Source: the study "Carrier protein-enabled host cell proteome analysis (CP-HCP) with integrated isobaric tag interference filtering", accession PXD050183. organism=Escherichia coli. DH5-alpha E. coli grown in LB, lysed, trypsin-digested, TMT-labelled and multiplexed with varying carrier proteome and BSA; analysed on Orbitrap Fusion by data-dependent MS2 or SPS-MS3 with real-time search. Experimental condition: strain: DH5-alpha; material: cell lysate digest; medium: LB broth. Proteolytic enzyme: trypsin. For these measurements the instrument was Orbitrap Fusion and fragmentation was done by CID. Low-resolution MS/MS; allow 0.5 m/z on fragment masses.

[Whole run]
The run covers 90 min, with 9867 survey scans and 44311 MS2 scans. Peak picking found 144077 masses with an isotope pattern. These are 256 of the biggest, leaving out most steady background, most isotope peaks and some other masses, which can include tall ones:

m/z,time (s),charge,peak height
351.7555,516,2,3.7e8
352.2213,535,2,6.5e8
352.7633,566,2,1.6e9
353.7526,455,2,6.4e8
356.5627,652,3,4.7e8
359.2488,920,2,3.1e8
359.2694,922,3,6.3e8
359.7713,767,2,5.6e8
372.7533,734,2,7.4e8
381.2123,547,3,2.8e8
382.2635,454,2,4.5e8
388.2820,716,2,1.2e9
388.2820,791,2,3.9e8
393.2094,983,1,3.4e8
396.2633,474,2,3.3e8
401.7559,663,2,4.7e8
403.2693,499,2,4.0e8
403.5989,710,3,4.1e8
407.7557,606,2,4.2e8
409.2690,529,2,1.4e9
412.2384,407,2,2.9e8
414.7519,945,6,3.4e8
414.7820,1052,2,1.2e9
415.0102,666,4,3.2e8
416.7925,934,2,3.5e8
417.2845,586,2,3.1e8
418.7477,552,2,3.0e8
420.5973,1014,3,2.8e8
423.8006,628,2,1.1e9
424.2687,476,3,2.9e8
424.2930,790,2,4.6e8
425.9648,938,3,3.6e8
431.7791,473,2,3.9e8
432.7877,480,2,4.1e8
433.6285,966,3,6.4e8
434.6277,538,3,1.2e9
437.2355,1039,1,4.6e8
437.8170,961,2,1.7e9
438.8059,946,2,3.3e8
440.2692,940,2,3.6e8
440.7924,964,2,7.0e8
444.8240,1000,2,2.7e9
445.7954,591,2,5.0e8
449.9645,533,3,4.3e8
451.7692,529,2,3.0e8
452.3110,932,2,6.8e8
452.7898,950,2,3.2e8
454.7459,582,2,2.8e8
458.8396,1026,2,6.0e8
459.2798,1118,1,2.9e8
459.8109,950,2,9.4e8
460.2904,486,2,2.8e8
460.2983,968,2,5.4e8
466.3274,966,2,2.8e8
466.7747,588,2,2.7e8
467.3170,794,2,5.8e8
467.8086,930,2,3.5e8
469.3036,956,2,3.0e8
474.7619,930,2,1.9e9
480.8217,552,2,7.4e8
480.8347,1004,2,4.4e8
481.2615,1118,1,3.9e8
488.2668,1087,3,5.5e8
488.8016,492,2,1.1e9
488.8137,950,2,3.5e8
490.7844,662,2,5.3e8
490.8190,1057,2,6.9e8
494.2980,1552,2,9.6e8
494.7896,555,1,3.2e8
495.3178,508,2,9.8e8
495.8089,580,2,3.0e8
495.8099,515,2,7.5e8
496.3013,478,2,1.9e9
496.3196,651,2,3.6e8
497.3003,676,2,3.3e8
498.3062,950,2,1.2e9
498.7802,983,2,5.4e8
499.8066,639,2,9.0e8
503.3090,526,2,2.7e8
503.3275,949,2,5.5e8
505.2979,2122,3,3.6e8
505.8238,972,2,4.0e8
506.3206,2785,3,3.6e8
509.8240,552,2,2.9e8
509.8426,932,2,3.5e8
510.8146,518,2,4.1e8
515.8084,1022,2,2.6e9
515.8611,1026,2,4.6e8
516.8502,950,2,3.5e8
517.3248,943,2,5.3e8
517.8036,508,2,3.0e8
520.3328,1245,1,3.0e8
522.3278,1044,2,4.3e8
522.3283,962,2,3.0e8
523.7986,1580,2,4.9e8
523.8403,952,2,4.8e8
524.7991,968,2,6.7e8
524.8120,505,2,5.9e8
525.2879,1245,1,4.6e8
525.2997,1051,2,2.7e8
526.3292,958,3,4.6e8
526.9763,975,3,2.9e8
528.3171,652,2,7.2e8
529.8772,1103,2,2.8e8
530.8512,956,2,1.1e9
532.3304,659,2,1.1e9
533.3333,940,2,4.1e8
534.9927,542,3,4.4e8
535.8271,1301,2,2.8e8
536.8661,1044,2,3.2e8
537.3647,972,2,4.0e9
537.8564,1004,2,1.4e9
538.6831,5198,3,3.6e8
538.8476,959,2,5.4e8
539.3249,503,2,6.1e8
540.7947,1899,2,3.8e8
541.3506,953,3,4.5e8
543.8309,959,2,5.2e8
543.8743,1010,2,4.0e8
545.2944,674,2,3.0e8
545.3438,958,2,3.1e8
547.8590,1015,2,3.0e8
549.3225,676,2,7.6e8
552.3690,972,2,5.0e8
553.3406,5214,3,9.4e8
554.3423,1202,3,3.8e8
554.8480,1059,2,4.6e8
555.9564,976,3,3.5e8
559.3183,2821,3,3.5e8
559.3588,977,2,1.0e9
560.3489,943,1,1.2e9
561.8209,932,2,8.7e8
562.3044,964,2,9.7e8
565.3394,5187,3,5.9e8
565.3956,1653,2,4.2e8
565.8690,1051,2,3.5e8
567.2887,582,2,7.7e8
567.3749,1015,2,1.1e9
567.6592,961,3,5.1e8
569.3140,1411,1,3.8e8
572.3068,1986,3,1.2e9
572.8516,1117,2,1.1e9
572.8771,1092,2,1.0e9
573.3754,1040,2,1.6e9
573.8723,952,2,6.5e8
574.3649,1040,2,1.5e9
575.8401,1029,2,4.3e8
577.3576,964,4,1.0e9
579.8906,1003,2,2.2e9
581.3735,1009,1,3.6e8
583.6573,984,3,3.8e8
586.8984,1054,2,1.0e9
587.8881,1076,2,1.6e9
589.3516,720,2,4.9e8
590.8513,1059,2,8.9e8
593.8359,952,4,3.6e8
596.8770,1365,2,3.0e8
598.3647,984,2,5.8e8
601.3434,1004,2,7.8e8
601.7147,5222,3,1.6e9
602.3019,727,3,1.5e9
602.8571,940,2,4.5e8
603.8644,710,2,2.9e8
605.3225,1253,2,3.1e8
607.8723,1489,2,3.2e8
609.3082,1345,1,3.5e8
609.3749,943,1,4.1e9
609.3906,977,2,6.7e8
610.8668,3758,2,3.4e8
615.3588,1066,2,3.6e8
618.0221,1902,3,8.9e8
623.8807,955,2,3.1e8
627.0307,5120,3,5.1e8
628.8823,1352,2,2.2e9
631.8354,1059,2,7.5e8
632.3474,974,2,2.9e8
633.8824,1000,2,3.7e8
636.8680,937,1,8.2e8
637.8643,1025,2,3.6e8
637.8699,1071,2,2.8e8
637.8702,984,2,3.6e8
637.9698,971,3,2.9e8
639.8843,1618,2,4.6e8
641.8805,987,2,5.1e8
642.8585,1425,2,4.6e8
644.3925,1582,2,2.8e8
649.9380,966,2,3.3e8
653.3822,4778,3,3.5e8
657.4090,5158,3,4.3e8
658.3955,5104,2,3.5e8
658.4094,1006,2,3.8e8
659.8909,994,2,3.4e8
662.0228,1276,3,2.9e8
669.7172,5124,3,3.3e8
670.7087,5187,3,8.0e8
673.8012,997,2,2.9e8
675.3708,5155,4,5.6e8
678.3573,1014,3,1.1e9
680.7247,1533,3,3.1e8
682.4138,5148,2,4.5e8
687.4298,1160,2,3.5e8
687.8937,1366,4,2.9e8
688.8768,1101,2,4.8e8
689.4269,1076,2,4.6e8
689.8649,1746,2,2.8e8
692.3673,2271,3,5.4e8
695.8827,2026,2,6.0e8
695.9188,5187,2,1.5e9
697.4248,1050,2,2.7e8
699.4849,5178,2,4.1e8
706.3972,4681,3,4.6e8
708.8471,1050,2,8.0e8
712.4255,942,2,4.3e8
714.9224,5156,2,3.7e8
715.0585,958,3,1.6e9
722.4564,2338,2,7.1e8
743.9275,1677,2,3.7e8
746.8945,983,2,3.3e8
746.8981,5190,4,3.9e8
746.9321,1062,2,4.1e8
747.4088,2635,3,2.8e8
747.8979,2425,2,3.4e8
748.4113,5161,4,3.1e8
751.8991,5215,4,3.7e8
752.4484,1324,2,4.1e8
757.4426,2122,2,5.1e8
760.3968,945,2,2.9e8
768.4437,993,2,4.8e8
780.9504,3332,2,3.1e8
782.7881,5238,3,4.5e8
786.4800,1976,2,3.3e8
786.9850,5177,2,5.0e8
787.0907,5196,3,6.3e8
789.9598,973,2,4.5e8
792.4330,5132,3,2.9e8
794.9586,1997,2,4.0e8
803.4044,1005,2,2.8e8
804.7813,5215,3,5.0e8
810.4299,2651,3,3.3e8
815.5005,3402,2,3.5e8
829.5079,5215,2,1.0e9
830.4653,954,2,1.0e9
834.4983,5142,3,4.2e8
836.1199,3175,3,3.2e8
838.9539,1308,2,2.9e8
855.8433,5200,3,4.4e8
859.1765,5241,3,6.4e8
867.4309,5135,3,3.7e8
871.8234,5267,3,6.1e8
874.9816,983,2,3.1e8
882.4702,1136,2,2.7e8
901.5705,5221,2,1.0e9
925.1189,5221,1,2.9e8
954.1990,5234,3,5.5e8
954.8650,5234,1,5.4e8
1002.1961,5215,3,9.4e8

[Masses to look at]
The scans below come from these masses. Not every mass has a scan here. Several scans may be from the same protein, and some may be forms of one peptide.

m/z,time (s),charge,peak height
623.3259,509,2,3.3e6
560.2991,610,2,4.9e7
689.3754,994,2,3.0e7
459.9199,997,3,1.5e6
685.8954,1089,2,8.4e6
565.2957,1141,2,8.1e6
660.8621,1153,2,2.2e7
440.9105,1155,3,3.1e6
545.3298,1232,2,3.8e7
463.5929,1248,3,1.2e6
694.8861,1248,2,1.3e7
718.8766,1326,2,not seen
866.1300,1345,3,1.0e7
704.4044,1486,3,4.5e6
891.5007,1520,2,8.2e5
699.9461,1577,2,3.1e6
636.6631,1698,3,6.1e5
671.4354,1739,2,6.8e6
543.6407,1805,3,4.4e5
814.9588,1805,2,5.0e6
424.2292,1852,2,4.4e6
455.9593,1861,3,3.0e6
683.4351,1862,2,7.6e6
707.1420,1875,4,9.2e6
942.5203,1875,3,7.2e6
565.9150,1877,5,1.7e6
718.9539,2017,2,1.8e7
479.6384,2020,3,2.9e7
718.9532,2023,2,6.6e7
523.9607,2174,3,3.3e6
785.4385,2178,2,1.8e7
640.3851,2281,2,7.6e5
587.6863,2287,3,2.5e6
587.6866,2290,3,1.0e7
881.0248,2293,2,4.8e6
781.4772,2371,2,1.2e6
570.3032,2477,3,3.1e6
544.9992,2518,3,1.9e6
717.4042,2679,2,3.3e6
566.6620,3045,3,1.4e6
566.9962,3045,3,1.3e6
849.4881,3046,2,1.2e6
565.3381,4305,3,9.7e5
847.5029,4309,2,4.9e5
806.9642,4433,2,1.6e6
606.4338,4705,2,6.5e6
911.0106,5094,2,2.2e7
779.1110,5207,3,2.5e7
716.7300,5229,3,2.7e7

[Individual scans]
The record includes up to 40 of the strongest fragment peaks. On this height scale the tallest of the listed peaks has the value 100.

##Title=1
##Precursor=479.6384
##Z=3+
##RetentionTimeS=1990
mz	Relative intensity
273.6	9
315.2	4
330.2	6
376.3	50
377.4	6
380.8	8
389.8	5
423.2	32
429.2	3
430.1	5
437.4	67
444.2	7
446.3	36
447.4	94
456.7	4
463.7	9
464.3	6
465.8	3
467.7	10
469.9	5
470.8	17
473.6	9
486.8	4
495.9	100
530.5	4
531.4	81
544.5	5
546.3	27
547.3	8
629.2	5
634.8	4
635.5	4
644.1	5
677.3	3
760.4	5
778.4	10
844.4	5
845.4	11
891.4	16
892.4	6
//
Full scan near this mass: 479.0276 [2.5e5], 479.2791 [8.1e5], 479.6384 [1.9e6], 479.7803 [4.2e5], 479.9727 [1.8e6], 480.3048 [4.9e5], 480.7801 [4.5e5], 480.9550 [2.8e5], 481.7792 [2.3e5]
Peaks accounted for:
b7^2+ 495.9
y2 447.4
b8^2+ 531.4
b6-H2O^2+ 437.4
y1 376.3
b6^2+ 446.3
y3 546.3
b6 891.4
b5 778.4
precursor-H2O^3+ 473.6
y3^2+ 273.6
y3 iso1 547.3
b6 iso1 892.4
y1 iso1 377.4
b5^2+ 389.8
b4 677.3
First choice: [+229.1629]-AQTFTLVAK[+229.1629] [99%]
Protein: Thiol peroxidase (tpx, P0A864)

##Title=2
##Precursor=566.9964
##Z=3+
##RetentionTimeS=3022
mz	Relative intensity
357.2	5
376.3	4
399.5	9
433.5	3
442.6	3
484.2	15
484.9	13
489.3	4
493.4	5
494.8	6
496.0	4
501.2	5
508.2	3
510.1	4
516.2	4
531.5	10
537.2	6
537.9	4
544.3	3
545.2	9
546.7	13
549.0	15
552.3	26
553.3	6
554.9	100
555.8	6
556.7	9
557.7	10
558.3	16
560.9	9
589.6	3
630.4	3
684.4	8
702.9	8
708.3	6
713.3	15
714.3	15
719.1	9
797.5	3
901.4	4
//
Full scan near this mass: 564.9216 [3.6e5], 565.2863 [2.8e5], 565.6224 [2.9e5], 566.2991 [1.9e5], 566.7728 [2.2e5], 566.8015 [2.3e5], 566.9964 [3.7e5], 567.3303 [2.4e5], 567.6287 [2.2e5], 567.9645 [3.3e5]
Peaks accounted for:
b11^2+ 714.3
y6 713.3
precursor-H2O^3+ 560.9
b4 684.4
y6^2+ 357.2
b7^2+ 493.4
y8 901.4
First choice: [+229.1629]-DILIISTPQDTPR selected as M+1 [35%]
Protein: Glucose-1-phosphate thymidylyltransferase 1 (rfbA, P37744), if the peptide is right

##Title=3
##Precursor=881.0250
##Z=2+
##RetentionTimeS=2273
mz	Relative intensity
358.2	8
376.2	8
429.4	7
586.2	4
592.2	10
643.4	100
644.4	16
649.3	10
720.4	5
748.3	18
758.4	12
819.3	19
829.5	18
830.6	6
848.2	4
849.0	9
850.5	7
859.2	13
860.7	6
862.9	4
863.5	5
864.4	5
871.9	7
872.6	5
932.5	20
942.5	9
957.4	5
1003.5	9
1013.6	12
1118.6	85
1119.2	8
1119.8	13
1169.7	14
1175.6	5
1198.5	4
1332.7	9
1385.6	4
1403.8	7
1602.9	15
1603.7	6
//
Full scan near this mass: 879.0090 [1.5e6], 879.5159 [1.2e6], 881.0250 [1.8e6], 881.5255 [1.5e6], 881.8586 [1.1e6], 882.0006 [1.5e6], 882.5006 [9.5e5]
Peaks accounted for:
y4 643.4
b9 1118.6
b7 932.5
b6 819.3
b5 748.3
y6 829.5
y4 iso1 644.4
y10 1169.7
y5 758.4
y8 1013.6
b4 649.3
b3 592.2
b8 1003.5
y7 942.5
y11 1332.7
y1 376.2
b1 358.2
y12 1403.8
b2 429.4
precursor-H2O^2+ 871.9
y6 iso1 830.6
b10 1175.6
a5 720.4
b12 1385.6
y3 586.2
First choice: [+229.1629]-QAYGVAIADGPLK[+229.1629] [99%]
Protein: Thiol peroxidase (tpx, P0A864)

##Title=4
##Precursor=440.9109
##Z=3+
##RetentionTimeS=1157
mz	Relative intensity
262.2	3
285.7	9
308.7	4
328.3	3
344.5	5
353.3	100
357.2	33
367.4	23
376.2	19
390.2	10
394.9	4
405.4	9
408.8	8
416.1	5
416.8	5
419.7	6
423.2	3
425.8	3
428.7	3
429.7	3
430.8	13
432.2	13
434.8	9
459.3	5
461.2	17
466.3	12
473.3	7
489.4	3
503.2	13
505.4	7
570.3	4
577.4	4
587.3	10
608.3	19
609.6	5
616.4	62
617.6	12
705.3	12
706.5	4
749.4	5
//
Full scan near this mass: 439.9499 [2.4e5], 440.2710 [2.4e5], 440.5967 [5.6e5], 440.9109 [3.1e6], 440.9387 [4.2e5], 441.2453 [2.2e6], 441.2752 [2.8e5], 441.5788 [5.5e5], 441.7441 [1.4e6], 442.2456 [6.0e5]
Peaks accounted for:
y6^2+ 353.3
b4 616.4
b5^2+ 357.2
y5 608.3
y4 461.2
b6^2+ 430.8
b3 503.2
y6 705.3
b7^2+ 466.3
y3 390.2
y6 iso1 706.5
y2 262.2
First choice: [+229.1629]-SADLPFAQSR [99%]
Protein: Thiol peroxidase (tpx, P0A864)

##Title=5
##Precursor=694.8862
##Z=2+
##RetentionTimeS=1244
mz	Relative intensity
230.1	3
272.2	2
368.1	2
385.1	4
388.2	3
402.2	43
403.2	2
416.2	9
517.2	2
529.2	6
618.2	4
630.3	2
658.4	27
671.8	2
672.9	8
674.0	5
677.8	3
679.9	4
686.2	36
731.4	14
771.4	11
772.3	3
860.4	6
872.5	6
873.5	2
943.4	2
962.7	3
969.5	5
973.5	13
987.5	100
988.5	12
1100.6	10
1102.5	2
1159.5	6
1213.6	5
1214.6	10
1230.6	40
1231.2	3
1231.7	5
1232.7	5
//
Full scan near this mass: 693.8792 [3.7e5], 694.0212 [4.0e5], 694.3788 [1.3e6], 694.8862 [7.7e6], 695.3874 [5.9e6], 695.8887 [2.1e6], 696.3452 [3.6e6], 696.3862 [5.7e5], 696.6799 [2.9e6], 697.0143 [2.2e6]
Peaks accounted for:
b7 987.5
y3 402.2
precursor-H2O^2+ 686.2
b4 658.4
y6 731.4
y8 973.5
b7 iso1 988.5
b5 771.4
b8 1100.6
b9 1214.6
b2 416.2
y7 860.4
b6 872.5
b3 529.2
b7-H2O 969.5
y3-NH3 385.1
y5 618.2
b5 iso1 772.3
a2 388.2
a4 630.3
y2-NH3 272.2
y9 1102.5
y3 iso1 403.2
b6 iso1 873.5
y4 517.2
First choice: [+229.1629]-GELEITDINR [99%]
Protein: Glucose-1-phosphate thymidylyltransferase 1 (rfbA, P37744)

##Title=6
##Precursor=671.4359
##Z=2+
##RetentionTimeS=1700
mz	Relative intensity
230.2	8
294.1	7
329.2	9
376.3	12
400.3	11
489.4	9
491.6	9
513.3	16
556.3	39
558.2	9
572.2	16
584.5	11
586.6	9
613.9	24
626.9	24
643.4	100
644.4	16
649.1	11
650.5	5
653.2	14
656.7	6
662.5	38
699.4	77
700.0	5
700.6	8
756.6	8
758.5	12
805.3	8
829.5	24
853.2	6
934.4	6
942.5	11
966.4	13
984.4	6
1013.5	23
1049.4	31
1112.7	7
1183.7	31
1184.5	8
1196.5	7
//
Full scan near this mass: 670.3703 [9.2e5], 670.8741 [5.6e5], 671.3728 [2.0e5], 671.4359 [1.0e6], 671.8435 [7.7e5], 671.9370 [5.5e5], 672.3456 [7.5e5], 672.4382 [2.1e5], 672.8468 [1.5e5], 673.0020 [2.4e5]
Compared with scan 3, this peptide measures about 419.18 Da lighter. Recurring here: scan 3's y1, y3, y4, y5, y6, y7 and y8. Shifted by that mass: scan 3's b5 to 329.2 (b1 here), b6 to 400.3 (b2 here), b7 to 513.3 (b3 here), b8 to 584.5 (b4 here), b9 to 699.4 (b5 here).
Peaks accounted for:
y4 643.4
b5 699.4
precursor-H2O^2+ 662.5
y6 829.5
y8 1013.5
y4 iso1 644.4
b3 513.3
b8 966.4
y1 376.3
y5 758.5
b4 584.5
b2 400.3
y7 942.5
b1 329.2
y3 586.6
y2 489.4
b6 756.6
First choice: [+229.1629]-VAIADGPLK[+229.1629] [99%]
Protein: Thiol peroxidase (tpx, P0A864)

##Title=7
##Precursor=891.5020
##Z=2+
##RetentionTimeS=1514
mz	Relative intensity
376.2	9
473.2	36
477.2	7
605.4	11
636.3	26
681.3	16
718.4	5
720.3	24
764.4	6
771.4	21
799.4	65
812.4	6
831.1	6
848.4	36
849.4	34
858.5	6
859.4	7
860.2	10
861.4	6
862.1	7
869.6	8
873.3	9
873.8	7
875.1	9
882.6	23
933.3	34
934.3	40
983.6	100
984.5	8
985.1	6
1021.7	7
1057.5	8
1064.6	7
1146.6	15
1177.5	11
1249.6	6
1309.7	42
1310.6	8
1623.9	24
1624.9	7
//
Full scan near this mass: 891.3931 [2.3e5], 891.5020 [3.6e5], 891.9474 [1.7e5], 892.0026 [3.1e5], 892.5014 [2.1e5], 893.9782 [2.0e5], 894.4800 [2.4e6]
Peaks accounted for:
y7 983.6
b5 799.4
y9 1309.7
b3 473.2
b4 636.3
precursor-H2O^2+ 882.6
a5 or y5-H2O 771.4
y8 1146.6
y3 605.4
b9 1177.5
y1 376.2
y6-NH3 869.6
y9 iso1 1310.6
y7 iso1 984.5
y2 477.2
b8 1064.6
y4 718.4
First choice: [+229.1629]-AGDYYPPALQTK[+229.1629] [99%]
Protein: Glutathionyl-hydroquinone reductase YqjG (yqjG, P42620)

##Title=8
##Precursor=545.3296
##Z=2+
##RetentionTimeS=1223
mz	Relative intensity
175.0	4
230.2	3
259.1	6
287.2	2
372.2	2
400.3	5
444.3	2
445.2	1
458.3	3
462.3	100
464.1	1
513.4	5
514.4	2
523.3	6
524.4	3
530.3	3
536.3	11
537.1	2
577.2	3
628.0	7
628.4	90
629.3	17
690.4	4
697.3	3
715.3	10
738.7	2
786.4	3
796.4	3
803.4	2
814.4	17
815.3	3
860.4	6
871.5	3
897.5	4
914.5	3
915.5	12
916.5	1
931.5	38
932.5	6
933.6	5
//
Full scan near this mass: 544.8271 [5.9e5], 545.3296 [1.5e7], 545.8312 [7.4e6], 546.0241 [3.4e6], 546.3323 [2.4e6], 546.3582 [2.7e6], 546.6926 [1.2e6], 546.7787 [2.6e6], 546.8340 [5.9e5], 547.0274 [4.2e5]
Peaks accounted for:
y4 462.3
b4 628.4
b4 iso1 629.3
b6 814.4
b7 915.5
precursor-H2O^2+ 536.3
b5 715.3
b2 400.3
b3 513.4
y1 175.0
y6 690.4
b7-H2O 897.5
b6-H2O 796.4
b5-H2O 697.3
y5 577.2
b6 iso1 815.3
y7 803.4
b1 287.2
a2 372.2
b3 iso1 514.4
y4-H2O 444.3
b7 iso1 916.5
First choice: [+229.1629]-GLLDSVTR [99%]
Protein: L-serine dehydratase 1 (sdaA, P16095)

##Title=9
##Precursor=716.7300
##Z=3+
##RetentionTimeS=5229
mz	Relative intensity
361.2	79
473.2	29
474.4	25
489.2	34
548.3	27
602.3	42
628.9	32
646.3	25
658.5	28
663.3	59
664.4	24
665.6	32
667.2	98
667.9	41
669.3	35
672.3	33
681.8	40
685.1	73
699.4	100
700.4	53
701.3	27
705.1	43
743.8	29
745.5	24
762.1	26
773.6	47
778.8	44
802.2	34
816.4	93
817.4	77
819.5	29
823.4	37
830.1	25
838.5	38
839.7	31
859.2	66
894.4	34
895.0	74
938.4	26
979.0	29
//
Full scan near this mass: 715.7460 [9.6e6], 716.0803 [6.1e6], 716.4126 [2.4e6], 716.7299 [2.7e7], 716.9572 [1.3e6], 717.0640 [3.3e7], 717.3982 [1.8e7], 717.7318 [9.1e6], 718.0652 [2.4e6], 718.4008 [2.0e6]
Peaks accounted for:
y13^2+ 667.2
b5 816.4
y3 361.2
b14^2+ 859.2
y6 663.3
b13^2+ 823.4
b4 669.3
b15^2+ 894.4
b10^2+ 665.6
y8 819.5
b12^2+ 743.8
y7 762.1
b16^2+ 938.4
y6-NH3 646.3
y6 iso1 664.4
First choice: [+229.1629]-VLNIFPSIDTGVC[+57.0215]AASVR [90%]
Protein: Thiol peroxidase (tpx, P0A864)

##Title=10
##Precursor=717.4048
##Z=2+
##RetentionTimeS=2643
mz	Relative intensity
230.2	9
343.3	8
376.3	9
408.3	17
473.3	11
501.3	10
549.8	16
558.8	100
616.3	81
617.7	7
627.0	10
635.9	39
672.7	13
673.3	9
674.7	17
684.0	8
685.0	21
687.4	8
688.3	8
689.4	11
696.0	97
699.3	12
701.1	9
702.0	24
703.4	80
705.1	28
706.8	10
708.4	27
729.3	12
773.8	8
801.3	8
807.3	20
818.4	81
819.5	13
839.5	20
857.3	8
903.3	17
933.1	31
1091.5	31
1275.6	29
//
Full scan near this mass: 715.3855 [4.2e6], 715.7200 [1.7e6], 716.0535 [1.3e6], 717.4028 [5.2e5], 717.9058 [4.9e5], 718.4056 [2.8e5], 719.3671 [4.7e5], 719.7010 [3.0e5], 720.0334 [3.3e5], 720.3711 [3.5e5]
Compared with scan 4, this peptide measures about 113.08 Da heavier. Moved by the same mass: scan 4's b3 to 616.3 (b4 here), b4 to 729.3 (b5 here), y6 to 818.4 (y7 here).
Peaks accounted for:
b4 616.3
y7 818.4
y10 1091.5
precursor-H2O^2+ 708.4
y7 iso1 819.5
b5 729.3
a3 473.3
b3 501.3
y7-NH3 801.3
b1 343.3
First choice: [+229.1629]-ISADLPFAQSR [75%]
Protein: Thiol peroxidase (tpx, P0A864), if the peptide is right

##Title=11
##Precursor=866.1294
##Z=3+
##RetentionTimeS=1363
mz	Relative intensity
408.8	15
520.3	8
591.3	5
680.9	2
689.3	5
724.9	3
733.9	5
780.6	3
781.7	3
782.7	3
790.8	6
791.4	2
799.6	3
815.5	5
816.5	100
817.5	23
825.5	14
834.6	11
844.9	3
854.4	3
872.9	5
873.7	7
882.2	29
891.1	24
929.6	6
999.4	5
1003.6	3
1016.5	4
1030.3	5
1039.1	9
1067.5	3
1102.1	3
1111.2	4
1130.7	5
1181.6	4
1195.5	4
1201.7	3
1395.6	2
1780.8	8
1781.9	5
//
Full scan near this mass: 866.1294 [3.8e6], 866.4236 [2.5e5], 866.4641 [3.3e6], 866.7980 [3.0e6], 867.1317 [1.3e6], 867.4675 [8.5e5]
Peaks accounted for:
y6 816.5
b17-H2O^2+ 882.2
b17^2+ 891.1
y6 iso1 817.5
y6^2+ 408.8
b16-H2O^2+ 825.5
b16^2+ 834.6
b20^2+ 1039.1
y3 520.3
b17 1780.8
y7 929.6
b13-H2O^2+ 689.3
y9 1130.7
b17 iso1 1781.9
y4 591.3
b9 999.4
b14^2+ 733.9
b22^2+ 1111.2
y8 1016.5
b11 1195.5
b21^2+ 1067.5
y10 1201.7
b19^2+ 1003.6
b22-H2O^2+ 1102.1
b14-H2O^2+ 724.9
b13 1395.6
First choice: SQTVHFQGNPVTVANSIPQAGSK[+229.1629] [99%]
Protein: Thiol peroxidase (tpx, P0A864)

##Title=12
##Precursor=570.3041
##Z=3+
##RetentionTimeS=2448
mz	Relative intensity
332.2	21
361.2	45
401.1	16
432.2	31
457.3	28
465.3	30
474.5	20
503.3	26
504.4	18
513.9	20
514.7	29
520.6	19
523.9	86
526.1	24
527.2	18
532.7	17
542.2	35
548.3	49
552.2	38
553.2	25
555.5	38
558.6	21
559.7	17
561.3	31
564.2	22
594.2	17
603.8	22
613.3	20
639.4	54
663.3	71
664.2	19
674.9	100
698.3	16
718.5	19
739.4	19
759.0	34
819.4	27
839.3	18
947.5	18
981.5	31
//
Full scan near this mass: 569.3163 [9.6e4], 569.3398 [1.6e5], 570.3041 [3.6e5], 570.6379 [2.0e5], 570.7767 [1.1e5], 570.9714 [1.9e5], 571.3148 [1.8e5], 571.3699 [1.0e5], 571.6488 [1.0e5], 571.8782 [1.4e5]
Relative to scan 9, the neutral mass is about 439.28 Da lighter. Recurring here: scan 9's y3, y6 and y8. Moved by the same mass, divided by the ion's charge: that scan's b12^2+ to 523.9 (b8^2+ here), b13^2+ to 603.8 (b9^2+ here), b14^2+ to 639.4 (b10^2+ here), b15^2+ to 674.9 (b11^2+ here), b16^2+ to 718.5 (b12^2+ here).
Peaks accounted for:
b11^2+ 674.9
b8^2+ 523.9
y6 663.3
b10^2+ 639.4
y3 361.2
b13-H2O^2+ 759.0
y4 432.2
b3 561.3
b7-H2O^2+ 465.3
y8 819.4
y5 503.3
b9^2+ 603.8
precursor-H2O^3+ 564.2
y6^2+ 332.2
b7^2+ 474.5
b12^2+ 718.5
y6 iso1 664.2
b7 947.5
First choice: [+229.1629]-FPSIDTGVC[+57.0215]AASVR [99%]
Protein: Thiol peroxidase (tpx, P0A864)

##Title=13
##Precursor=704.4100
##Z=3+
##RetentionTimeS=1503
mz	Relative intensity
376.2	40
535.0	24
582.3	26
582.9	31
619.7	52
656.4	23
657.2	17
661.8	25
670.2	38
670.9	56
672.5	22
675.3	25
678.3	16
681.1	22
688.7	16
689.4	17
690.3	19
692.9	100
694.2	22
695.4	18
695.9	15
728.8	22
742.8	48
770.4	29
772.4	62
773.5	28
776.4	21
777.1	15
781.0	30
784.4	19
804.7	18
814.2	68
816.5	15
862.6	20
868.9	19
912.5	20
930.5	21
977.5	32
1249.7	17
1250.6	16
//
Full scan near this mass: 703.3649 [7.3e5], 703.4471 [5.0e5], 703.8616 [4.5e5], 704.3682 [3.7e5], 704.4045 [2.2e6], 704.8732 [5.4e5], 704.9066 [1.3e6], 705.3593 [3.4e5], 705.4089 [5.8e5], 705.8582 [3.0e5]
Peaks accounted for:
y5 772.4
b9^2+ 619.7
y1 376.2
b10^2+ 670.2
y5 iso1 773.5
b8-H2O^2+ 582.3
y4 675.3
b7^2+ 535.0
b12^2+ 776.4
y7 930.5
y7-H2O 912.5
b14^2+ 868.9
b13^2+ 804.7
First choice: [+229.1629]-HPLQLYSLGTPNGQK[+229.1629] [99%]
Protein: Disulfide-bond oxidoreductase YghU (yghU, Q46845)

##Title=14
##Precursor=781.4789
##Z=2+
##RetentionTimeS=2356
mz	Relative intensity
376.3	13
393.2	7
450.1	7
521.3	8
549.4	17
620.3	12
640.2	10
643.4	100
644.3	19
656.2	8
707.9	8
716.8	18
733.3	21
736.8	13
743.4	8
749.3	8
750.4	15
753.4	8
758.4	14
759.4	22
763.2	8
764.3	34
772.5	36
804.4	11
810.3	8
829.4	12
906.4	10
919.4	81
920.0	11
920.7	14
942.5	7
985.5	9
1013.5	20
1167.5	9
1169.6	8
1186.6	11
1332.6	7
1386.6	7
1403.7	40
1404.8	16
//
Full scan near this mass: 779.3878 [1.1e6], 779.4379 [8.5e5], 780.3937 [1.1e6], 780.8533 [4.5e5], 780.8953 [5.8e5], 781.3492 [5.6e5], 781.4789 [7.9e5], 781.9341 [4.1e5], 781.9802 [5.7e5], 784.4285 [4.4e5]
Compared with scan 3, the neutral mass is about 199.09 Da lighter. The peaks in common include that scan's y1, y4, y5, y6, y7, y8 and y10. Moved by the same mass: that scan's b3 to 393.2 (b1 here), b4 to 450.1 (b2 here), b5 to 549.4 (b3 here), b6 to 620.3 (b4 here), b7 to 733.3 (b5 here).
Peaks accounted for:
y4 643.4
b7 919.4
precursor-H2O^2+ 772.5
b5 733.3
y8 1013.5
y4 iso1 644.3
b3 549.4
y5 758.4
y1 376.3
b4 620.3
y6 829.4
b10 1186.6
b6 804.4
y10 1169.6
a3 521.3
b1 393.2
b2 450.1
y7 942.5
First choice: [+229.1629]-YGVAIADGPLK[+229.1629] [99%]
Protein: Thiol peroxidase (tpx, P0A864)

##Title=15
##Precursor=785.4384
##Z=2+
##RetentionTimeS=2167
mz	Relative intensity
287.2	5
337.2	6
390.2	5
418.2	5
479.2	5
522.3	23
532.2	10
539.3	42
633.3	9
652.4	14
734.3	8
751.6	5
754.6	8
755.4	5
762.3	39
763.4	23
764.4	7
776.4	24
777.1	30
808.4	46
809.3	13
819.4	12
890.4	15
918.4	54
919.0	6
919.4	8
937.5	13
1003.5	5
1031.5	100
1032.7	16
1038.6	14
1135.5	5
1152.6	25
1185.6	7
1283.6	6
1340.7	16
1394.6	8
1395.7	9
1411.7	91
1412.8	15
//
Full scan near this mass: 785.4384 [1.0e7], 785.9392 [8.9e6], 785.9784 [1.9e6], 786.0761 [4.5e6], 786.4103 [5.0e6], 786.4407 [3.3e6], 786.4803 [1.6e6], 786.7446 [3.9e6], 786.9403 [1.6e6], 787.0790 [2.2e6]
Peaks accounted for:
b8 1031.5
b7 918.4
y8 808.4
y5 539.3
b5 762.3
y11 1152.6
precursor-H2O^2+ 776.4
b5 iso1 763.4
y5-NH3 522.3
b8 iso1 1032.7
a7 890.4
y6 652.4
y10 1038.6
y8 iso1 809.3
y9 937.5
b6 819.4
b3 532.2
b12 1395.7
b4 633.3
a5 734.3
b10 1185.6
y12 1283.6
b2 418.2
y11-NH3 1135.5
b1 287.2
a2 390.2
a8 1003.5
y7 751.6
First choice: [+229.1629]-GMNTEGVLPGPLR [99%]
Protein: L-serine dehydratase 1 (sdaA, P16095)

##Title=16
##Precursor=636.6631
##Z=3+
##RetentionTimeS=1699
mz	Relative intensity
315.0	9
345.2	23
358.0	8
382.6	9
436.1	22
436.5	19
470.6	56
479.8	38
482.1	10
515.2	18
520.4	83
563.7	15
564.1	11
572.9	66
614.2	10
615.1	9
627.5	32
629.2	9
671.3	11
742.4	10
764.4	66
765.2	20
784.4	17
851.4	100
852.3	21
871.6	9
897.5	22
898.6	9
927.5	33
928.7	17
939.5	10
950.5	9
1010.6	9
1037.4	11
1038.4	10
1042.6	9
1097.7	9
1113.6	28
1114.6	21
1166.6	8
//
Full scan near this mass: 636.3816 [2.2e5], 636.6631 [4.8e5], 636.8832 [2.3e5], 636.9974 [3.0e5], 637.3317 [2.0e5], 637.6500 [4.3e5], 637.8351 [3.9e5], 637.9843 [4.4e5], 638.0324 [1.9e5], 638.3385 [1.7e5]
Peaks accounted for:
y7 851.4
b7-H2O^2+ 520.4
y6 764.4
b8^2+ 572.9
b6^2+ 479.8
b1 345.2
y7 iso1 852.3
y6 iso1 765.2
b5^2+ 436.5
y9 1037.4
b2 482.1
b4 742.4
b5 871.6
b3 629.2
y8 950.5
b3^2+ 315.0
y10 1166.6
First choice: [+229.1629]-DHFIESVSPDIYTR [99%]
Protein: L-serine dehydratase 1 (sdaA, P16095)

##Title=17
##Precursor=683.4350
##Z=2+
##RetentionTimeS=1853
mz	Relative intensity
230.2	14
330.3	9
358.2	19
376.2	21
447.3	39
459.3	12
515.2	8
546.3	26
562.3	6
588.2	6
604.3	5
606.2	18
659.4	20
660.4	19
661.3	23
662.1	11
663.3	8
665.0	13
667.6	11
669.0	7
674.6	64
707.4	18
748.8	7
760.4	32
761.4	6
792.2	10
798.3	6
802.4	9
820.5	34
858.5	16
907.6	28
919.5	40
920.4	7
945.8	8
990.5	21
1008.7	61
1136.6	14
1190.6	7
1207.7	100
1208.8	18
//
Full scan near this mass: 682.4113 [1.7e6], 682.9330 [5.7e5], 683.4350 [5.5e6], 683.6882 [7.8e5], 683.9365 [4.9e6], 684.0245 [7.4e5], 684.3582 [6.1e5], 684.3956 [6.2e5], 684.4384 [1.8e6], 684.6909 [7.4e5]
Compared with scan 1, the neutral mass is about 71.04 Da lighter. Recurring here: that scan's y1, y2 and y3. Moved by the same mass: scan 1's b4 to 606.2 (b3 here), b5 to 707.4 (b4 here), b6 to 820.5 (b5 here).
Peaks accounted for:
precursor-H2O^2+ 674.6
y7 1008.7
b6 919.5
y2 447.3
b5 820.5
y5 760.4
y6 907.6
y3 546.3
y1 376.2
b7 990.5
y4 659.4
b1 358.2
b3 606.2
b4 707.4
b2 459.3
a1 or y4^2+ 330.3
b5-H2O 802.4
b6 iso1 920.4
b3-H2O 588.2
y5 iso1 761.4
First choice: [+229.1629]-QTFTLVAK[+229.1629] [99%]
Protein: Thiol peroxidase (tpx, P0A864)

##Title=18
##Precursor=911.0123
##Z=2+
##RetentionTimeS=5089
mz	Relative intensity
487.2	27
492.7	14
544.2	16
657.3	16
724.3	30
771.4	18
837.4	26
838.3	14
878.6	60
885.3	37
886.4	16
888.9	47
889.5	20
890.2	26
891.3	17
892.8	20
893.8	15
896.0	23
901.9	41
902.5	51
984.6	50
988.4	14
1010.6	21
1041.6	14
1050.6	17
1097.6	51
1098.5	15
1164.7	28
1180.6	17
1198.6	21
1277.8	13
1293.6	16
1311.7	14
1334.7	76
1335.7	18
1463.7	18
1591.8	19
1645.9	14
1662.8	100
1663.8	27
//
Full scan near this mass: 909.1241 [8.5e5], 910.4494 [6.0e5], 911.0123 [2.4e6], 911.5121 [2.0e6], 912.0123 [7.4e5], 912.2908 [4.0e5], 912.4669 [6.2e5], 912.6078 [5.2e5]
Peaks accounted for:
y12 1334.7
b9 1097.6
b8 984.6
precursor-H2O^2+ 901.9
b7 885.3
y6 724.3
y10 1164.7
b3 487.2
y7 837.4
b10 1198.6
y13 1463.7
b6 771.4
y12 iso1 1335.7
b10-H2O 1180.6
y9 1050.6
b5 657.3
b4 544.2
b11-H2O 1293.6
b7 iso1 886.4
b9 iso1 1098.5
b11 1311.7
y7 iso1 838.3
y11 1277.8
First choice: [+229.1629]-GAEGLNNVITLSTFR [99%]
Protein: Thiol peroxidase (tpx, P0A864)

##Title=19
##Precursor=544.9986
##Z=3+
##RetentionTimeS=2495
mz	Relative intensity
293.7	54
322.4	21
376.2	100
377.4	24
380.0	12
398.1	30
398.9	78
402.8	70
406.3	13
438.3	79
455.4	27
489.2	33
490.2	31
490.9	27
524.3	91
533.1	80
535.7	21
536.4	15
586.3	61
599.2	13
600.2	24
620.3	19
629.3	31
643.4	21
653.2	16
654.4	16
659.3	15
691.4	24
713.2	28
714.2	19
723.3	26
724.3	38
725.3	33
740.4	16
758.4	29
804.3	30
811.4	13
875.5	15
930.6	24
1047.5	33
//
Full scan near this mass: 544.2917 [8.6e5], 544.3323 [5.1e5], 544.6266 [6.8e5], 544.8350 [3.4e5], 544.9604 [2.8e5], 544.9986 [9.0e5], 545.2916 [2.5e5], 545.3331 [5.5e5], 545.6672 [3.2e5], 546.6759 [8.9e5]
Relative to scan 14, the neutral mass is about 71.03 Da heavier. Recurring here: scan 14's y1, y4 and y5. Shifted by that mass: scan 14's b3 to 620.3 (b4 here), b4 to 691.4 (b5 here), b5 to 804.3 (b6 here), b6 to 875.5 (b7 here).
Peaks accounted for:
y1 376.2
b9^2+ 524.3
b7^2+ 438.3
b6^2+ 402.8
y3 586.3
y3^2+ 293.7
b9 1047.5
y2 489.2
b11^2+ 629.3
b6 804.3
y5 758.4
b5 691.4
y1 iso1 377.4
y4 643.4
y4^2+ 322.4
b4 620.3
y5-H2O 740.4
b7 875.5
y6-H2O 811.4
y6-H2O^2+ 406.3
y5^2+ 380.0
First choice: [+229.1629]-AYGVAIADGPLK[+229.1629] [99%]
Protein: Thiol peroxidase (tpx, P0A864)

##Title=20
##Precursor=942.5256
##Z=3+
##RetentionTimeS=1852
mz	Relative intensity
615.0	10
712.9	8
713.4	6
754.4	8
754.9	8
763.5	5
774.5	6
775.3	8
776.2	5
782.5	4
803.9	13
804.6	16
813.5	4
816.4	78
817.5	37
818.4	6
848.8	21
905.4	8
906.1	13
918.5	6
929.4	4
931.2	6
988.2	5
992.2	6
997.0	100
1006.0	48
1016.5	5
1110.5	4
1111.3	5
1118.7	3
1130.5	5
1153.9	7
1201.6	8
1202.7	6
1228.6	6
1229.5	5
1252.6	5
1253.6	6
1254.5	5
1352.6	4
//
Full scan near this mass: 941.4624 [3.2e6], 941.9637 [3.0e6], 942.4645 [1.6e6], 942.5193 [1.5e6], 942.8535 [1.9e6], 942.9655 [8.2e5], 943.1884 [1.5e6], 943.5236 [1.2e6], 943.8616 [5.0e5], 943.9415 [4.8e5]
Relative to scan 11, the neutral mass is about 229.19 Da heavier. Shared peaks include scan 11's y6, y8, y9 and y10. Shifted by that mass, divided by the ion's charge: scan 11's b9 to 1228.6, b14^2+ to 848.8, b17^2+ to 1006.0.
Peaks accounted for:
b17-H2O^2+ or b17-NH3^2+ 997.0
y6 816.4
b17^2+ 1006.0
y6 iso1 817.5
b14^2+ 848.8
b13-H2O^2+ 803.9
b9^2+ 615.0
b15^2+ 905.4
y10 1201.6
b11^2+ 712.9
b9 1228.6
y10 iso1 1202.7
y8 1016.5
y9 1130.5
b9 iso1 1229.5
b12^2+ 763.5
b5 782.5
First choice: [+229.1629]-SQTVHFQGNPVTVANSIPQAGSK[+229.1629] [90%]
Protein: Thiol peroxidase (tpx, P0A864)

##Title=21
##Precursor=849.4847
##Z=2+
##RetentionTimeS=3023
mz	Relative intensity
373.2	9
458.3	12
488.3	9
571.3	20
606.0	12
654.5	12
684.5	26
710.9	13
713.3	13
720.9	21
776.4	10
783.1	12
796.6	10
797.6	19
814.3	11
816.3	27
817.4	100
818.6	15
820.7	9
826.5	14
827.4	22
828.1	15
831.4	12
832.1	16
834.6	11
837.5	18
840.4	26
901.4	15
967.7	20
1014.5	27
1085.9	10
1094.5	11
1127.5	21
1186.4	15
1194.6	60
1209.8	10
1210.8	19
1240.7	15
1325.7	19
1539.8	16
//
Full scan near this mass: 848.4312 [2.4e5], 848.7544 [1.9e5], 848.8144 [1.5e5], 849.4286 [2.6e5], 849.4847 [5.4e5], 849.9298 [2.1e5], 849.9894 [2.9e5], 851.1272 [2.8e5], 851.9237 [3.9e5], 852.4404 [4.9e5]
Peaks accounted for:
y9 1014.5
b4 684.5
precursor-H2O^2+ 840.4
y10 1127.5
b3 571.3
b7-H2O 967.7
b9 1210.8
b5 797.6
b10 1325.7
y8 901.4
y11 1240.7
y6 713.3
b2 458.3
y7 814.3
y4 488.3
y3 373.2
First choice: [+229.1629]-DILIISTPQDTPR [99%]
Protein: Glucose-1-phosphate thymidylyltransferase 1 (rfbA, P37744)

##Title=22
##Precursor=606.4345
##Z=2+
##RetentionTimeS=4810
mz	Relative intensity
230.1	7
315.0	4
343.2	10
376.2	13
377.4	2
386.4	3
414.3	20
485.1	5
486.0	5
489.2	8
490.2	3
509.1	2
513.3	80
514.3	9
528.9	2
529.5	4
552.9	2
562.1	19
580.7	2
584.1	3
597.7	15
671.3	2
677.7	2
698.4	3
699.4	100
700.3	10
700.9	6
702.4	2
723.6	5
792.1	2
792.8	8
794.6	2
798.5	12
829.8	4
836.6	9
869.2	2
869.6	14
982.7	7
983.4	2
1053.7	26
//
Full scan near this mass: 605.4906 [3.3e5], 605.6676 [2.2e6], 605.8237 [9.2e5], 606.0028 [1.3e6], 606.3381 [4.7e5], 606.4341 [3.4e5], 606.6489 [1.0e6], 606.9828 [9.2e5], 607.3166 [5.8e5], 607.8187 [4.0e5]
Peaks accounted for:
y4 699.4
b3 513.3
b2 414.3
precursor-H2O^2+ 597.7
y6 869.6
y1 376.2
y5 798.5
b1 343.2
y4 iso1 700.3
b3 iso1 514.3
b6 836.6
y2 489.2
b5 723.6
y2 iso1 490.2
y1 iso1 377.4
First choice: [+229.1629]-LAVPLIK[+229.1629] [80%]
Protein: Glucose-1-phosphate thymidylyltransferase 1 (rfbA, P37744), if the peptide is right

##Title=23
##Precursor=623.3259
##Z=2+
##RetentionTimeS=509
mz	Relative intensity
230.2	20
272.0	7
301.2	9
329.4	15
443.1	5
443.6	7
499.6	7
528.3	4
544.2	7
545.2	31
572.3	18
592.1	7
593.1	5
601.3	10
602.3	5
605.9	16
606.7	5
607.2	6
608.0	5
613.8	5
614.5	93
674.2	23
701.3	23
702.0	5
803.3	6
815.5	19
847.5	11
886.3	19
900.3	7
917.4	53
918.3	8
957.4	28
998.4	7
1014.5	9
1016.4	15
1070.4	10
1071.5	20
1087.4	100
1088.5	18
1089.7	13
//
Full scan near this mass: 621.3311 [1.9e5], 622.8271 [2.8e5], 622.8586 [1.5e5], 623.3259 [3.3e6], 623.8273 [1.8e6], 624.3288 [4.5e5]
Peaks accounted for:
precursor-H2O^2+ 614.5
y9 917.4
y6 545.2
b7 957.4
b4 701.3
y7 674.2
b9 1071.5
b6 886.3
b5 815.5
b3 572.3
b8 1014.5
a1 301.2
y9 iso1 918.3
y3-NH3 272.0
y9-NH3 900.3
a3 544.2
y8 803.3
y6-NH3 528.3
First choice: [+229.1629]-VNEENAAGGR [99%]
Protein: L-serine dehydratase 1 (sdaA, P16095) (or a close relative)

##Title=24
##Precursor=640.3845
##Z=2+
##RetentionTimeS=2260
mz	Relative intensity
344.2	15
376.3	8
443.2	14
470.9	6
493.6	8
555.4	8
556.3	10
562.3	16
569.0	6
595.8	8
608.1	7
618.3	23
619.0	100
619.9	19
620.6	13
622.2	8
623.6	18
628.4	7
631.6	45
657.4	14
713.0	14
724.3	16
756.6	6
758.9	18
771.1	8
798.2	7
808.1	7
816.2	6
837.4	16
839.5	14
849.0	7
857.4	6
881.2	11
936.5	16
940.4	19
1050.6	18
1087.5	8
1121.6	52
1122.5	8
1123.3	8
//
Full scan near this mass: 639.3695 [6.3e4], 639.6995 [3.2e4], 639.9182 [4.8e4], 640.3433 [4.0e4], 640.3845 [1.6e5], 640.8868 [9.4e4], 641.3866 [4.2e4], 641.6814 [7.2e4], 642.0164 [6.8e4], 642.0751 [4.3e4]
Against scan 18, the neutral mass is about 541.26 Da lighter. The peaks in common include scan 18's y6 and y7. Shifted by that mass: that scan's b7 to 344.2 (b1 here), b8 to 443.2 (b2 here), b9 to 556.3 (b3 here), b10 to 657.4 (b4 here).
Peaks accounted for:
precursor-H2O^2+ 631.6
b7-H2O 940.4
y8 936.5
y7 837.4
y6 724.3
b1 344.2
b6-H2O 839.5
b2 443.2
b4 657.4
b3 556.3
b8-H2O 1087.5
b6 857.4
First choice: [+229.1629]-NVITLSTFR [99%]
Protein: Thiol peroxidase (tpx, P0A864)

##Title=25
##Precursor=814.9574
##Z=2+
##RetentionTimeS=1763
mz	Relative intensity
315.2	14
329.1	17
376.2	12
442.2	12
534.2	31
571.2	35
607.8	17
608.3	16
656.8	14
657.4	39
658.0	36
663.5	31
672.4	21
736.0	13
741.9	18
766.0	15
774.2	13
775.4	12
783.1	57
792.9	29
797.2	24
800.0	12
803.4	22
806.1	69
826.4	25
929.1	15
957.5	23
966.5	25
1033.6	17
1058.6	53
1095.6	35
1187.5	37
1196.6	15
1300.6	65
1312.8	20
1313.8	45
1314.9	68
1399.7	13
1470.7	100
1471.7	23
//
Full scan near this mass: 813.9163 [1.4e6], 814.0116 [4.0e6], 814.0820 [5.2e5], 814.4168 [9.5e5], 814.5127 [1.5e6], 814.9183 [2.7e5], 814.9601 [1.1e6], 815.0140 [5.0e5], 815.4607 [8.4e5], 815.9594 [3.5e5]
Peaks accounted for:
precursor-H2O^2+ 806.1
y9 1300.6
y7 1058.6
y8 1187.5
b7 1095.6
b3 571.2
y3 534.2
y4 663.5
y5 826.4
b6 966.5
y6 957.5
b5 803.4
b4 672.4
b1 329.1
b8 1196.6
b2 442.2
y1 376.2
First choice: [+229.1629]-VIETMYETGK[+229.1629] [99%]
Protein: L-serine dehydratase 1 (sdaA, P16095) (or a close relative)

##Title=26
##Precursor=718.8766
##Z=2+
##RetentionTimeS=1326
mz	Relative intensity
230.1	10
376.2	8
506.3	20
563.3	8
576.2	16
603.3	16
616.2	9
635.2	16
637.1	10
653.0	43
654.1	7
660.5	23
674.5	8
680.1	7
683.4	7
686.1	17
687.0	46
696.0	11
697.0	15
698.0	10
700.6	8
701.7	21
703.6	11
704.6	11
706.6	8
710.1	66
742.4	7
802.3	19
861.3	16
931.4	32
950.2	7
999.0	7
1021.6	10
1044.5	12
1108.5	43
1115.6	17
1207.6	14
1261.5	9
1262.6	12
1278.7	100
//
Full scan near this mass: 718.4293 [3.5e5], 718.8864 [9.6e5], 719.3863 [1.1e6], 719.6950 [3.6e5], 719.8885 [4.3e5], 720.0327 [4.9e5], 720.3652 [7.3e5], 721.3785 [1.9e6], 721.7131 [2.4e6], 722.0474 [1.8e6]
Peaks accounted for:
precursor-H2O^2+ 710.1
y9 1108.5
b6 931.4
y4 506.3
b5 802.3
b8 1115.6
y5 635.2
b3 576.2
y7 861.3
b7 1044.5
b9 1262.6
y8 1021.6
y3-NH3 376.2
First choice: [+229.1629]-VSC[+57.0215]PEEIAFR [99%]
Protein: Glucose-1-phosphate thymidylyltransferase 1 (rfbA, P37744)

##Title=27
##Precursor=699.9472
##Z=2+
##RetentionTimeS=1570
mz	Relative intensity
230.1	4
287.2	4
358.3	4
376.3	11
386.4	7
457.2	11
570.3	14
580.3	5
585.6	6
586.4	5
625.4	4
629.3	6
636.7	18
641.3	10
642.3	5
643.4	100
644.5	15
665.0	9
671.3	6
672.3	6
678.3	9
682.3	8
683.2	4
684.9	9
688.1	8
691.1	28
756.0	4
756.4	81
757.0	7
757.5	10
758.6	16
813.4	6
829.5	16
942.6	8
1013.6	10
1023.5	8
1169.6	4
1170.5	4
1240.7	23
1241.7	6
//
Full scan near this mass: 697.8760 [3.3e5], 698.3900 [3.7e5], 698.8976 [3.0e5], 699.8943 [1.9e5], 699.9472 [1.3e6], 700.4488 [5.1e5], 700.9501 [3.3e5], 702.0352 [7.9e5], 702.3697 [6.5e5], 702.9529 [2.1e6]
Compared with scan 6, the neutral mass is about 57.02 Da heavier. Shared peaks include scan 6's y1, y3, y4, y6, y7 and y8. Moved by the same mass: scan 6's b1 to 386.4 (b2 here), b2 to 457.2 (b3 here), b3 to 570.3 (b4 here), b4 to 641.3 (b5 here), b5 to 756.4 (b6 here).
Peaks accounted for:
y4 643.4
b6 756.4
precursor-H2O^2+ 691.1
y6 829.5
y4 iso1 644.5
b4 570.3
y1 376.3
b3 457.2
b5 641.3
y8 1013.6
b9 1023.5
y7 942.6
b2 386.4
b7 813.4
y3 586.4
b5 iso1 642.3
b1 287.2
y4-H2O 625.4
First choice: [+229.1629]-GVAIADGPLK[+229.1629] [99%]
Protein: Thiol peroxidase (tpx, P0A864)

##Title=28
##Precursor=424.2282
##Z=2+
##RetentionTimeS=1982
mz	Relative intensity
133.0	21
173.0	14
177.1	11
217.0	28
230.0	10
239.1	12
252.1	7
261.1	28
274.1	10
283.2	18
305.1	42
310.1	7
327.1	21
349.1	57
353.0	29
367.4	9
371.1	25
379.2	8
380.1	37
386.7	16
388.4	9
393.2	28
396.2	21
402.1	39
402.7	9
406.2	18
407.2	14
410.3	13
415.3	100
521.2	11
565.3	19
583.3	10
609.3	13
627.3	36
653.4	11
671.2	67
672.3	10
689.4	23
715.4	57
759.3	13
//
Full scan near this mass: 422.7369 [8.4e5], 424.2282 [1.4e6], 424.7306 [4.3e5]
Peaks accounted for: no ion series assigned
First choice: not identified

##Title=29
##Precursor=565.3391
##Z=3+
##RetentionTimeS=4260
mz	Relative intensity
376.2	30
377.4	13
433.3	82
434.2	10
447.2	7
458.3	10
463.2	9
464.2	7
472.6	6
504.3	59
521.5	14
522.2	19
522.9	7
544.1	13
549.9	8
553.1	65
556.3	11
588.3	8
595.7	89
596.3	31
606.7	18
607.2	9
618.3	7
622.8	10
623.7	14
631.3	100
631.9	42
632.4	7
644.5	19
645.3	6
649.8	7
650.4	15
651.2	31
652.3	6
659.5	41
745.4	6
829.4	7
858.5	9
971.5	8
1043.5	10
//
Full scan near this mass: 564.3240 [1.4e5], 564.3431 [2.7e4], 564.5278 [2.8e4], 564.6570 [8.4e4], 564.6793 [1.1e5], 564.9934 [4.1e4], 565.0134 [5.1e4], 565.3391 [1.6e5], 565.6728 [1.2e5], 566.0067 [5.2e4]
Peaks accounted for:
b10^2+ 631.3
b9^2+ 595.7
y2 433.3
y3 504.3
y1 376.2
b8^2+ 522.2
b4 644.5
b8 1043.5
y2 iso1 434.2
b7^2+ 458.3
b6 858.5
b4 iso1 645.3
b5 745.4
First choice: [+229.1629]-LSDVTLGQFAGK[+229.1629] [99%]
Protein: Thiol peroxidase (tpx, P0A864)

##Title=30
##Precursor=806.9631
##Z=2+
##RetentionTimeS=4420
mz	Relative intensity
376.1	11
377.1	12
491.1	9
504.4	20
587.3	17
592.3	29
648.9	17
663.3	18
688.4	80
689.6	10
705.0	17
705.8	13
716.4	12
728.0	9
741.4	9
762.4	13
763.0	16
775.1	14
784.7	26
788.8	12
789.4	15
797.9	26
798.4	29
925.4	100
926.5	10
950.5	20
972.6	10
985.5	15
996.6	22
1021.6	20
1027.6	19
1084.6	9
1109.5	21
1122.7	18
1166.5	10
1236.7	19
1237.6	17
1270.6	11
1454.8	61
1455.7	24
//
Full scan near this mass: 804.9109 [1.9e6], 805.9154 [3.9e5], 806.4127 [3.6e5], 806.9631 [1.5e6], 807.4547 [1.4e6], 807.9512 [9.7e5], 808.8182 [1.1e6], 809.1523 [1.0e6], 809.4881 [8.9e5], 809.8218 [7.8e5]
Peaks accounted for:
b6 925.4
y5 688.4
b3 592.3
precursor-H2O^2+ 797.9
b7 996.6
b8 1109.5
y8 1021.6
y7 950.5
y3 504.4
y10 1236.7
y9 1122.7
b4 663.3
b1 377.1
y5 iso1 689.6
b6 iso1 926.5
b9 1166.5
b2 491.1
First choice: [+229.1629]-FNTAFDALGAK[+229.1629] [99%]
Protein: Glutathionyl-hydroquinone reductase YqjG (yqjG, P42620)

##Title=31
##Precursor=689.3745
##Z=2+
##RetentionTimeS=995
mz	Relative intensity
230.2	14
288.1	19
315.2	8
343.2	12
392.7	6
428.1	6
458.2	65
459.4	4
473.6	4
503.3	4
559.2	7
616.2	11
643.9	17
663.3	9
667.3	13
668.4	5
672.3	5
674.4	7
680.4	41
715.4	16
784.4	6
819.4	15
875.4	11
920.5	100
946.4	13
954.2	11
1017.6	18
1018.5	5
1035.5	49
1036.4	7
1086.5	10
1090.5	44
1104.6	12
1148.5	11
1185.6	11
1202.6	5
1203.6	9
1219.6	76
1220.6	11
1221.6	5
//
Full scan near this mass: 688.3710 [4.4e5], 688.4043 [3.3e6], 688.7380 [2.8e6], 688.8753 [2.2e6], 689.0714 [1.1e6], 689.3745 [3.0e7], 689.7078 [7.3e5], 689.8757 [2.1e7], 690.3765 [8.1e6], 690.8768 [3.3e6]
Compared with scan 12, this peptide measures about 331.16 Da lighter. The peaks in common include that scan's y5, y6 and y8. Moved by the same mass: that scan's b7 to 616.2 (b4 here).
Peaks accounted for:
y9 920.5
b2 458.2
y10 1035.5
precursor-H2O^2+ 680.4
b8 1017.6
b5 715.4
y8 819.4
b7 946.4
b1 343.2
b9 1104.6
b6 875.4
b4 616.2
b10-H2O 1185.6
b9-H2O 1086.5
b10 1203.6
y6 663.3
a1 315.2
y10 iso1 1036.4
b3 559.2
y5 503.3
First choice: [+229.1629]-IDTGVC[+57.0215]AASVR [99%]
Protein: Thiol peroxidase (tpx, P0A864)

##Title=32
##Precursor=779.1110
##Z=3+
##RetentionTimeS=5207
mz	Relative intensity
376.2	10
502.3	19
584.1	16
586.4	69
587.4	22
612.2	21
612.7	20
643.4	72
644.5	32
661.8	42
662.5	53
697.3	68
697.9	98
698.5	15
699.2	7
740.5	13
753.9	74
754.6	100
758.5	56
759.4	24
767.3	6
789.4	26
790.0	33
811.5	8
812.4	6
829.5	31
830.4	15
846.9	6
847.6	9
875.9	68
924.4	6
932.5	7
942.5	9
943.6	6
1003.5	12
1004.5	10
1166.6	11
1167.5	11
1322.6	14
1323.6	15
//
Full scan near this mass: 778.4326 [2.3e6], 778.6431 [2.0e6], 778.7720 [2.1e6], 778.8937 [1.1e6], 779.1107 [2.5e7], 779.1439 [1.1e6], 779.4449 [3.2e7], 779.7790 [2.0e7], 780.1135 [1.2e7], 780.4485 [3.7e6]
Relative to scan 3, the neutral mass is about 574.28 Da heavier. Recurring here: scan 3's y1, y3, y4, y5, y6 and y7. Shifted by that mass: that scan's b1 to 932.5 (b6 here), b2 to 1003.5 (b7 here), b3 to 1166.6 (b8 here), b5 to 1322.6 (b10 here).
Peaks accounted for:
b11^2+ 697.9
b12^2+ 753.9
y4 643.4
y3 586.4
b15^2+ 875.9
y5 758.5
b10^2+ 661.8
y4 iso1 644.5
y6 829.5
b13^2+ 789.4
y5 iso1 759.4
y3 iso1 587.4
b9^2+ 612.2
b7^2+ 502.3
y6 iso1 830.4
b10 1322.6
y5-H2O 740.5
b7 1003.5
b8 1166.6
y1 376.2
y7 942.5
y6-H2O 811.5
b6 932.5
y7 iso1 943.6
b14^2+ 846.9
First choice: [+229.1629]-NAEFLQAYGVAIADGPLK[+229.1629] [99%]
Protein: Thiol peroxidase (tpx, P0A864)

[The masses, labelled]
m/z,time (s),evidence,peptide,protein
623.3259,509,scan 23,[+229.1629]-VNEENAAGGR,sdaA (or a close relative)
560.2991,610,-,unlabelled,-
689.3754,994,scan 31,[+229.1629]-IDTGVC[+57.0215]AASVR,tpx
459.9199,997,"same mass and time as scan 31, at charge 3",[+229.1629]-IDTGVC[+57.0215]AASVR,tpx
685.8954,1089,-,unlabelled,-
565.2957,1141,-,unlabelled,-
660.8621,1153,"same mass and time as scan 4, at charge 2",[+229.1629]-SADLPFAQSR,tpx
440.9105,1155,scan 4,[+229.1629]-SADLPFAQSR,tpx
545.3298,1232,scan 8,[+229.1629]-GLLDSVTR,sdaA
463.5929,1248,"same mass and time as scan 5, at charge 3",[+229.1629]-GELEITDINR,rfbA
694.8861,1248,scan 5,[+229.1629]-GELEITDINR,rfbA
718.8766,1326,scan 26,[+229.1629]-VSC[+57.0215]PEEIAFR,rfbA
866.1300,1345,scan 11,SQTVHFQGNPVTVANSIPQAGSK[+229.1629],tpx
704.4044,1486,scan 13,[+229.1629]-HPLQLYSLGTPNGQK[+229.1629],yghU
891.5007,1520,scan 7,[+229.1629]-AGDYYPPALQTK[+229.1629],yqjG
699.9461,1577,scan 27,[+229.1629]-GVAIADGPLK[+229.1629],tpx
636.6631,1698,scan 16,[+229.1629]-DHFIESVSPDIYTR,sdaA
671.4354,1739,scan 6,[+229.1629]-VAIADGPLK[+229.1629],tpx
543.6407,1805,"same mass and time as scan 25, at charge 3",[+229.1629]-VIETMYETGK[+229.1629],sdaA (or a close relative)
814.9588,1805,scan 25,[+229.1629]-VIETMYETGK[+229.1629],sdaA (or a close relative)
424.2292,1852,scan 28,unlabelled,-
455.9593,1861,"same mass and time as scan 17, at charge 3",[+229.1629]-QTFTLVAK[+229.1629],tpx
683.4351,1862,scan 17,[+229.1629]-QTFTLVAK[+229.1629],tpx
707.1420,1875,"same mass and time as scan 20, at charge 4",[+229.1629]-SQTVHFQGNPVTVANSIPQAGSK[+229.1629],tpx
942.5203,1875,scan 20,[+229.1629]-SQTVHFQGNPVTVANSIPQAGSK[+229.1629],tpx
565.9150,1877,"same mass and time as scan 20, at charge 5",[+229.1629]-SQTVHFQGNPVTVANSIPQAGSK[+229.1629],tpx
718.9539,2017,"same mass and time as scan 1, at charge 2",[+229.1629]-AQTFTLVAK[+229.1629],tpx
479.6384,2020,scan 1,[+229.1629]-AQTFTLVAK[+229.1629],tpx
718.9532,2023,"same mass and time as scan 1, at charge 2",[+229.1629]-AQTFTLVAK[+229.1629],tpx
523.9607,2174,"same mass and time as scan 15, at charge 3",[+229.1629]-GMNTEGVLPGPLR,sdaA
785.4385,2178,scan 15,[+229.1629]-GMNTEGVLPGPLR,sdaA
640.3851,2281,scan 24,[+229.1629]-NVITLSTFR,tpx
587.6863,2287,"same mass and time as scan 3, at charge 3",[+229.1629]-QAYGVAIADGPLK[+229.1629],tpx
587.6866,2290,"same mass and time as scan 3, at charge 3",[+229.1629]-QAYGVAIADGPLK[+229.1629],tpx
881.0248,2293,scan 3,[+229.1629]-QAYGVAIADGPLK[+229.1629],tpx
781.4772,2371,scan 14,[+229.1629]-YGVAIADGPLK[+229.1629],tpx
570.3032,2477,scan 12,[+229.1629]-FPSIDTGVC[+57.0215]AASVR,tpx
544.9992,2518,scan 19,[+229.1629]-AYGVAIADGPLK[+229.1629],tpx
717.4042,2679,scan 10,[+229.1629]-ISADLPFAQSR (uncertain),"tpx, if the peptide is right"
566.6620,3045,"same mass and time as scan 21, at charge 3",[+229.1629]-DILIISTPQDTPR,rfbA
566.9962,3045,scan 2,[+229.1629]-DILIISTPQDTPR selected as M+1 (only a guess),"rfbA, if the peptide is right"
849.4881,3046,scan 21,[+229.1629]-DILIISTPQDTPR,rfbA
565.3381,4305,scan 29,[+229.1629]-LSDVTLGQFAGK[+229.1629],tpx
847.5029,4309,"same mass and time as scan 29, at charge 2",[+229.1629]-LSDVTLGQFAGK[+229.1629],tpx
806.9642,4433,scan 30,[+229.1629]-FNTAFDALGAK[+229.1629],yqjG
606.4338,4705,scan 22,[+229.1629]-LAVPLIK[+229.1629] (uncertain),"rfbA, if the peptide is right"
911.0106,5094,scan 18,[+229.1629]-GAEGLNNVITLSTFR,tpx
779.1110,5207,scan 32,[+229.1629]-NAEFLQAYGVAIADGPLK[+229.1629],tpx
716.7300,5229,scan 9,[+229.1629]-VLNIFPSIDTGVC[+57.0215]AASVR,tpx

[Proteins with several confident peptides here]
- Scans 1, 3, 4, 6, 9, 11, 12, 14, 17, 18, 19, 20, 24, 27, 29, 31 and 32: 16 peptides of Thiol peroxidase (tpx, P0A864). These scans cover residues 2-33, 35-46, 49-66, 84-93 and 96-128 of its 168 residues. Scan 10 may belong here too.
- Scans 5, 21 and 26: 3 peptides of Glucose-1-phosphate thymidylyltransferase 1 (rfbA, P37744). These scans cover residues 51-63, 196-205 and 251-260 of its 293 residues. Scans 2 and 22 may belong here too.
- Scans 7 and 30: 2 peptides of Glutathionyl-hydroquinone reductase YqjG (yqjG, P42620). These scans cover residues 156-178 of its 328 residues.
- Scans 8, 15, 16, 23 and 25: 5 peptides of L-serine dehydratase 1 (sdaA, P16095). These scans cover residues 37-44, 223-235, 271-280, 301-314 and 424-433 of its 454 residues. 2 of the peptides could also come from a close relative.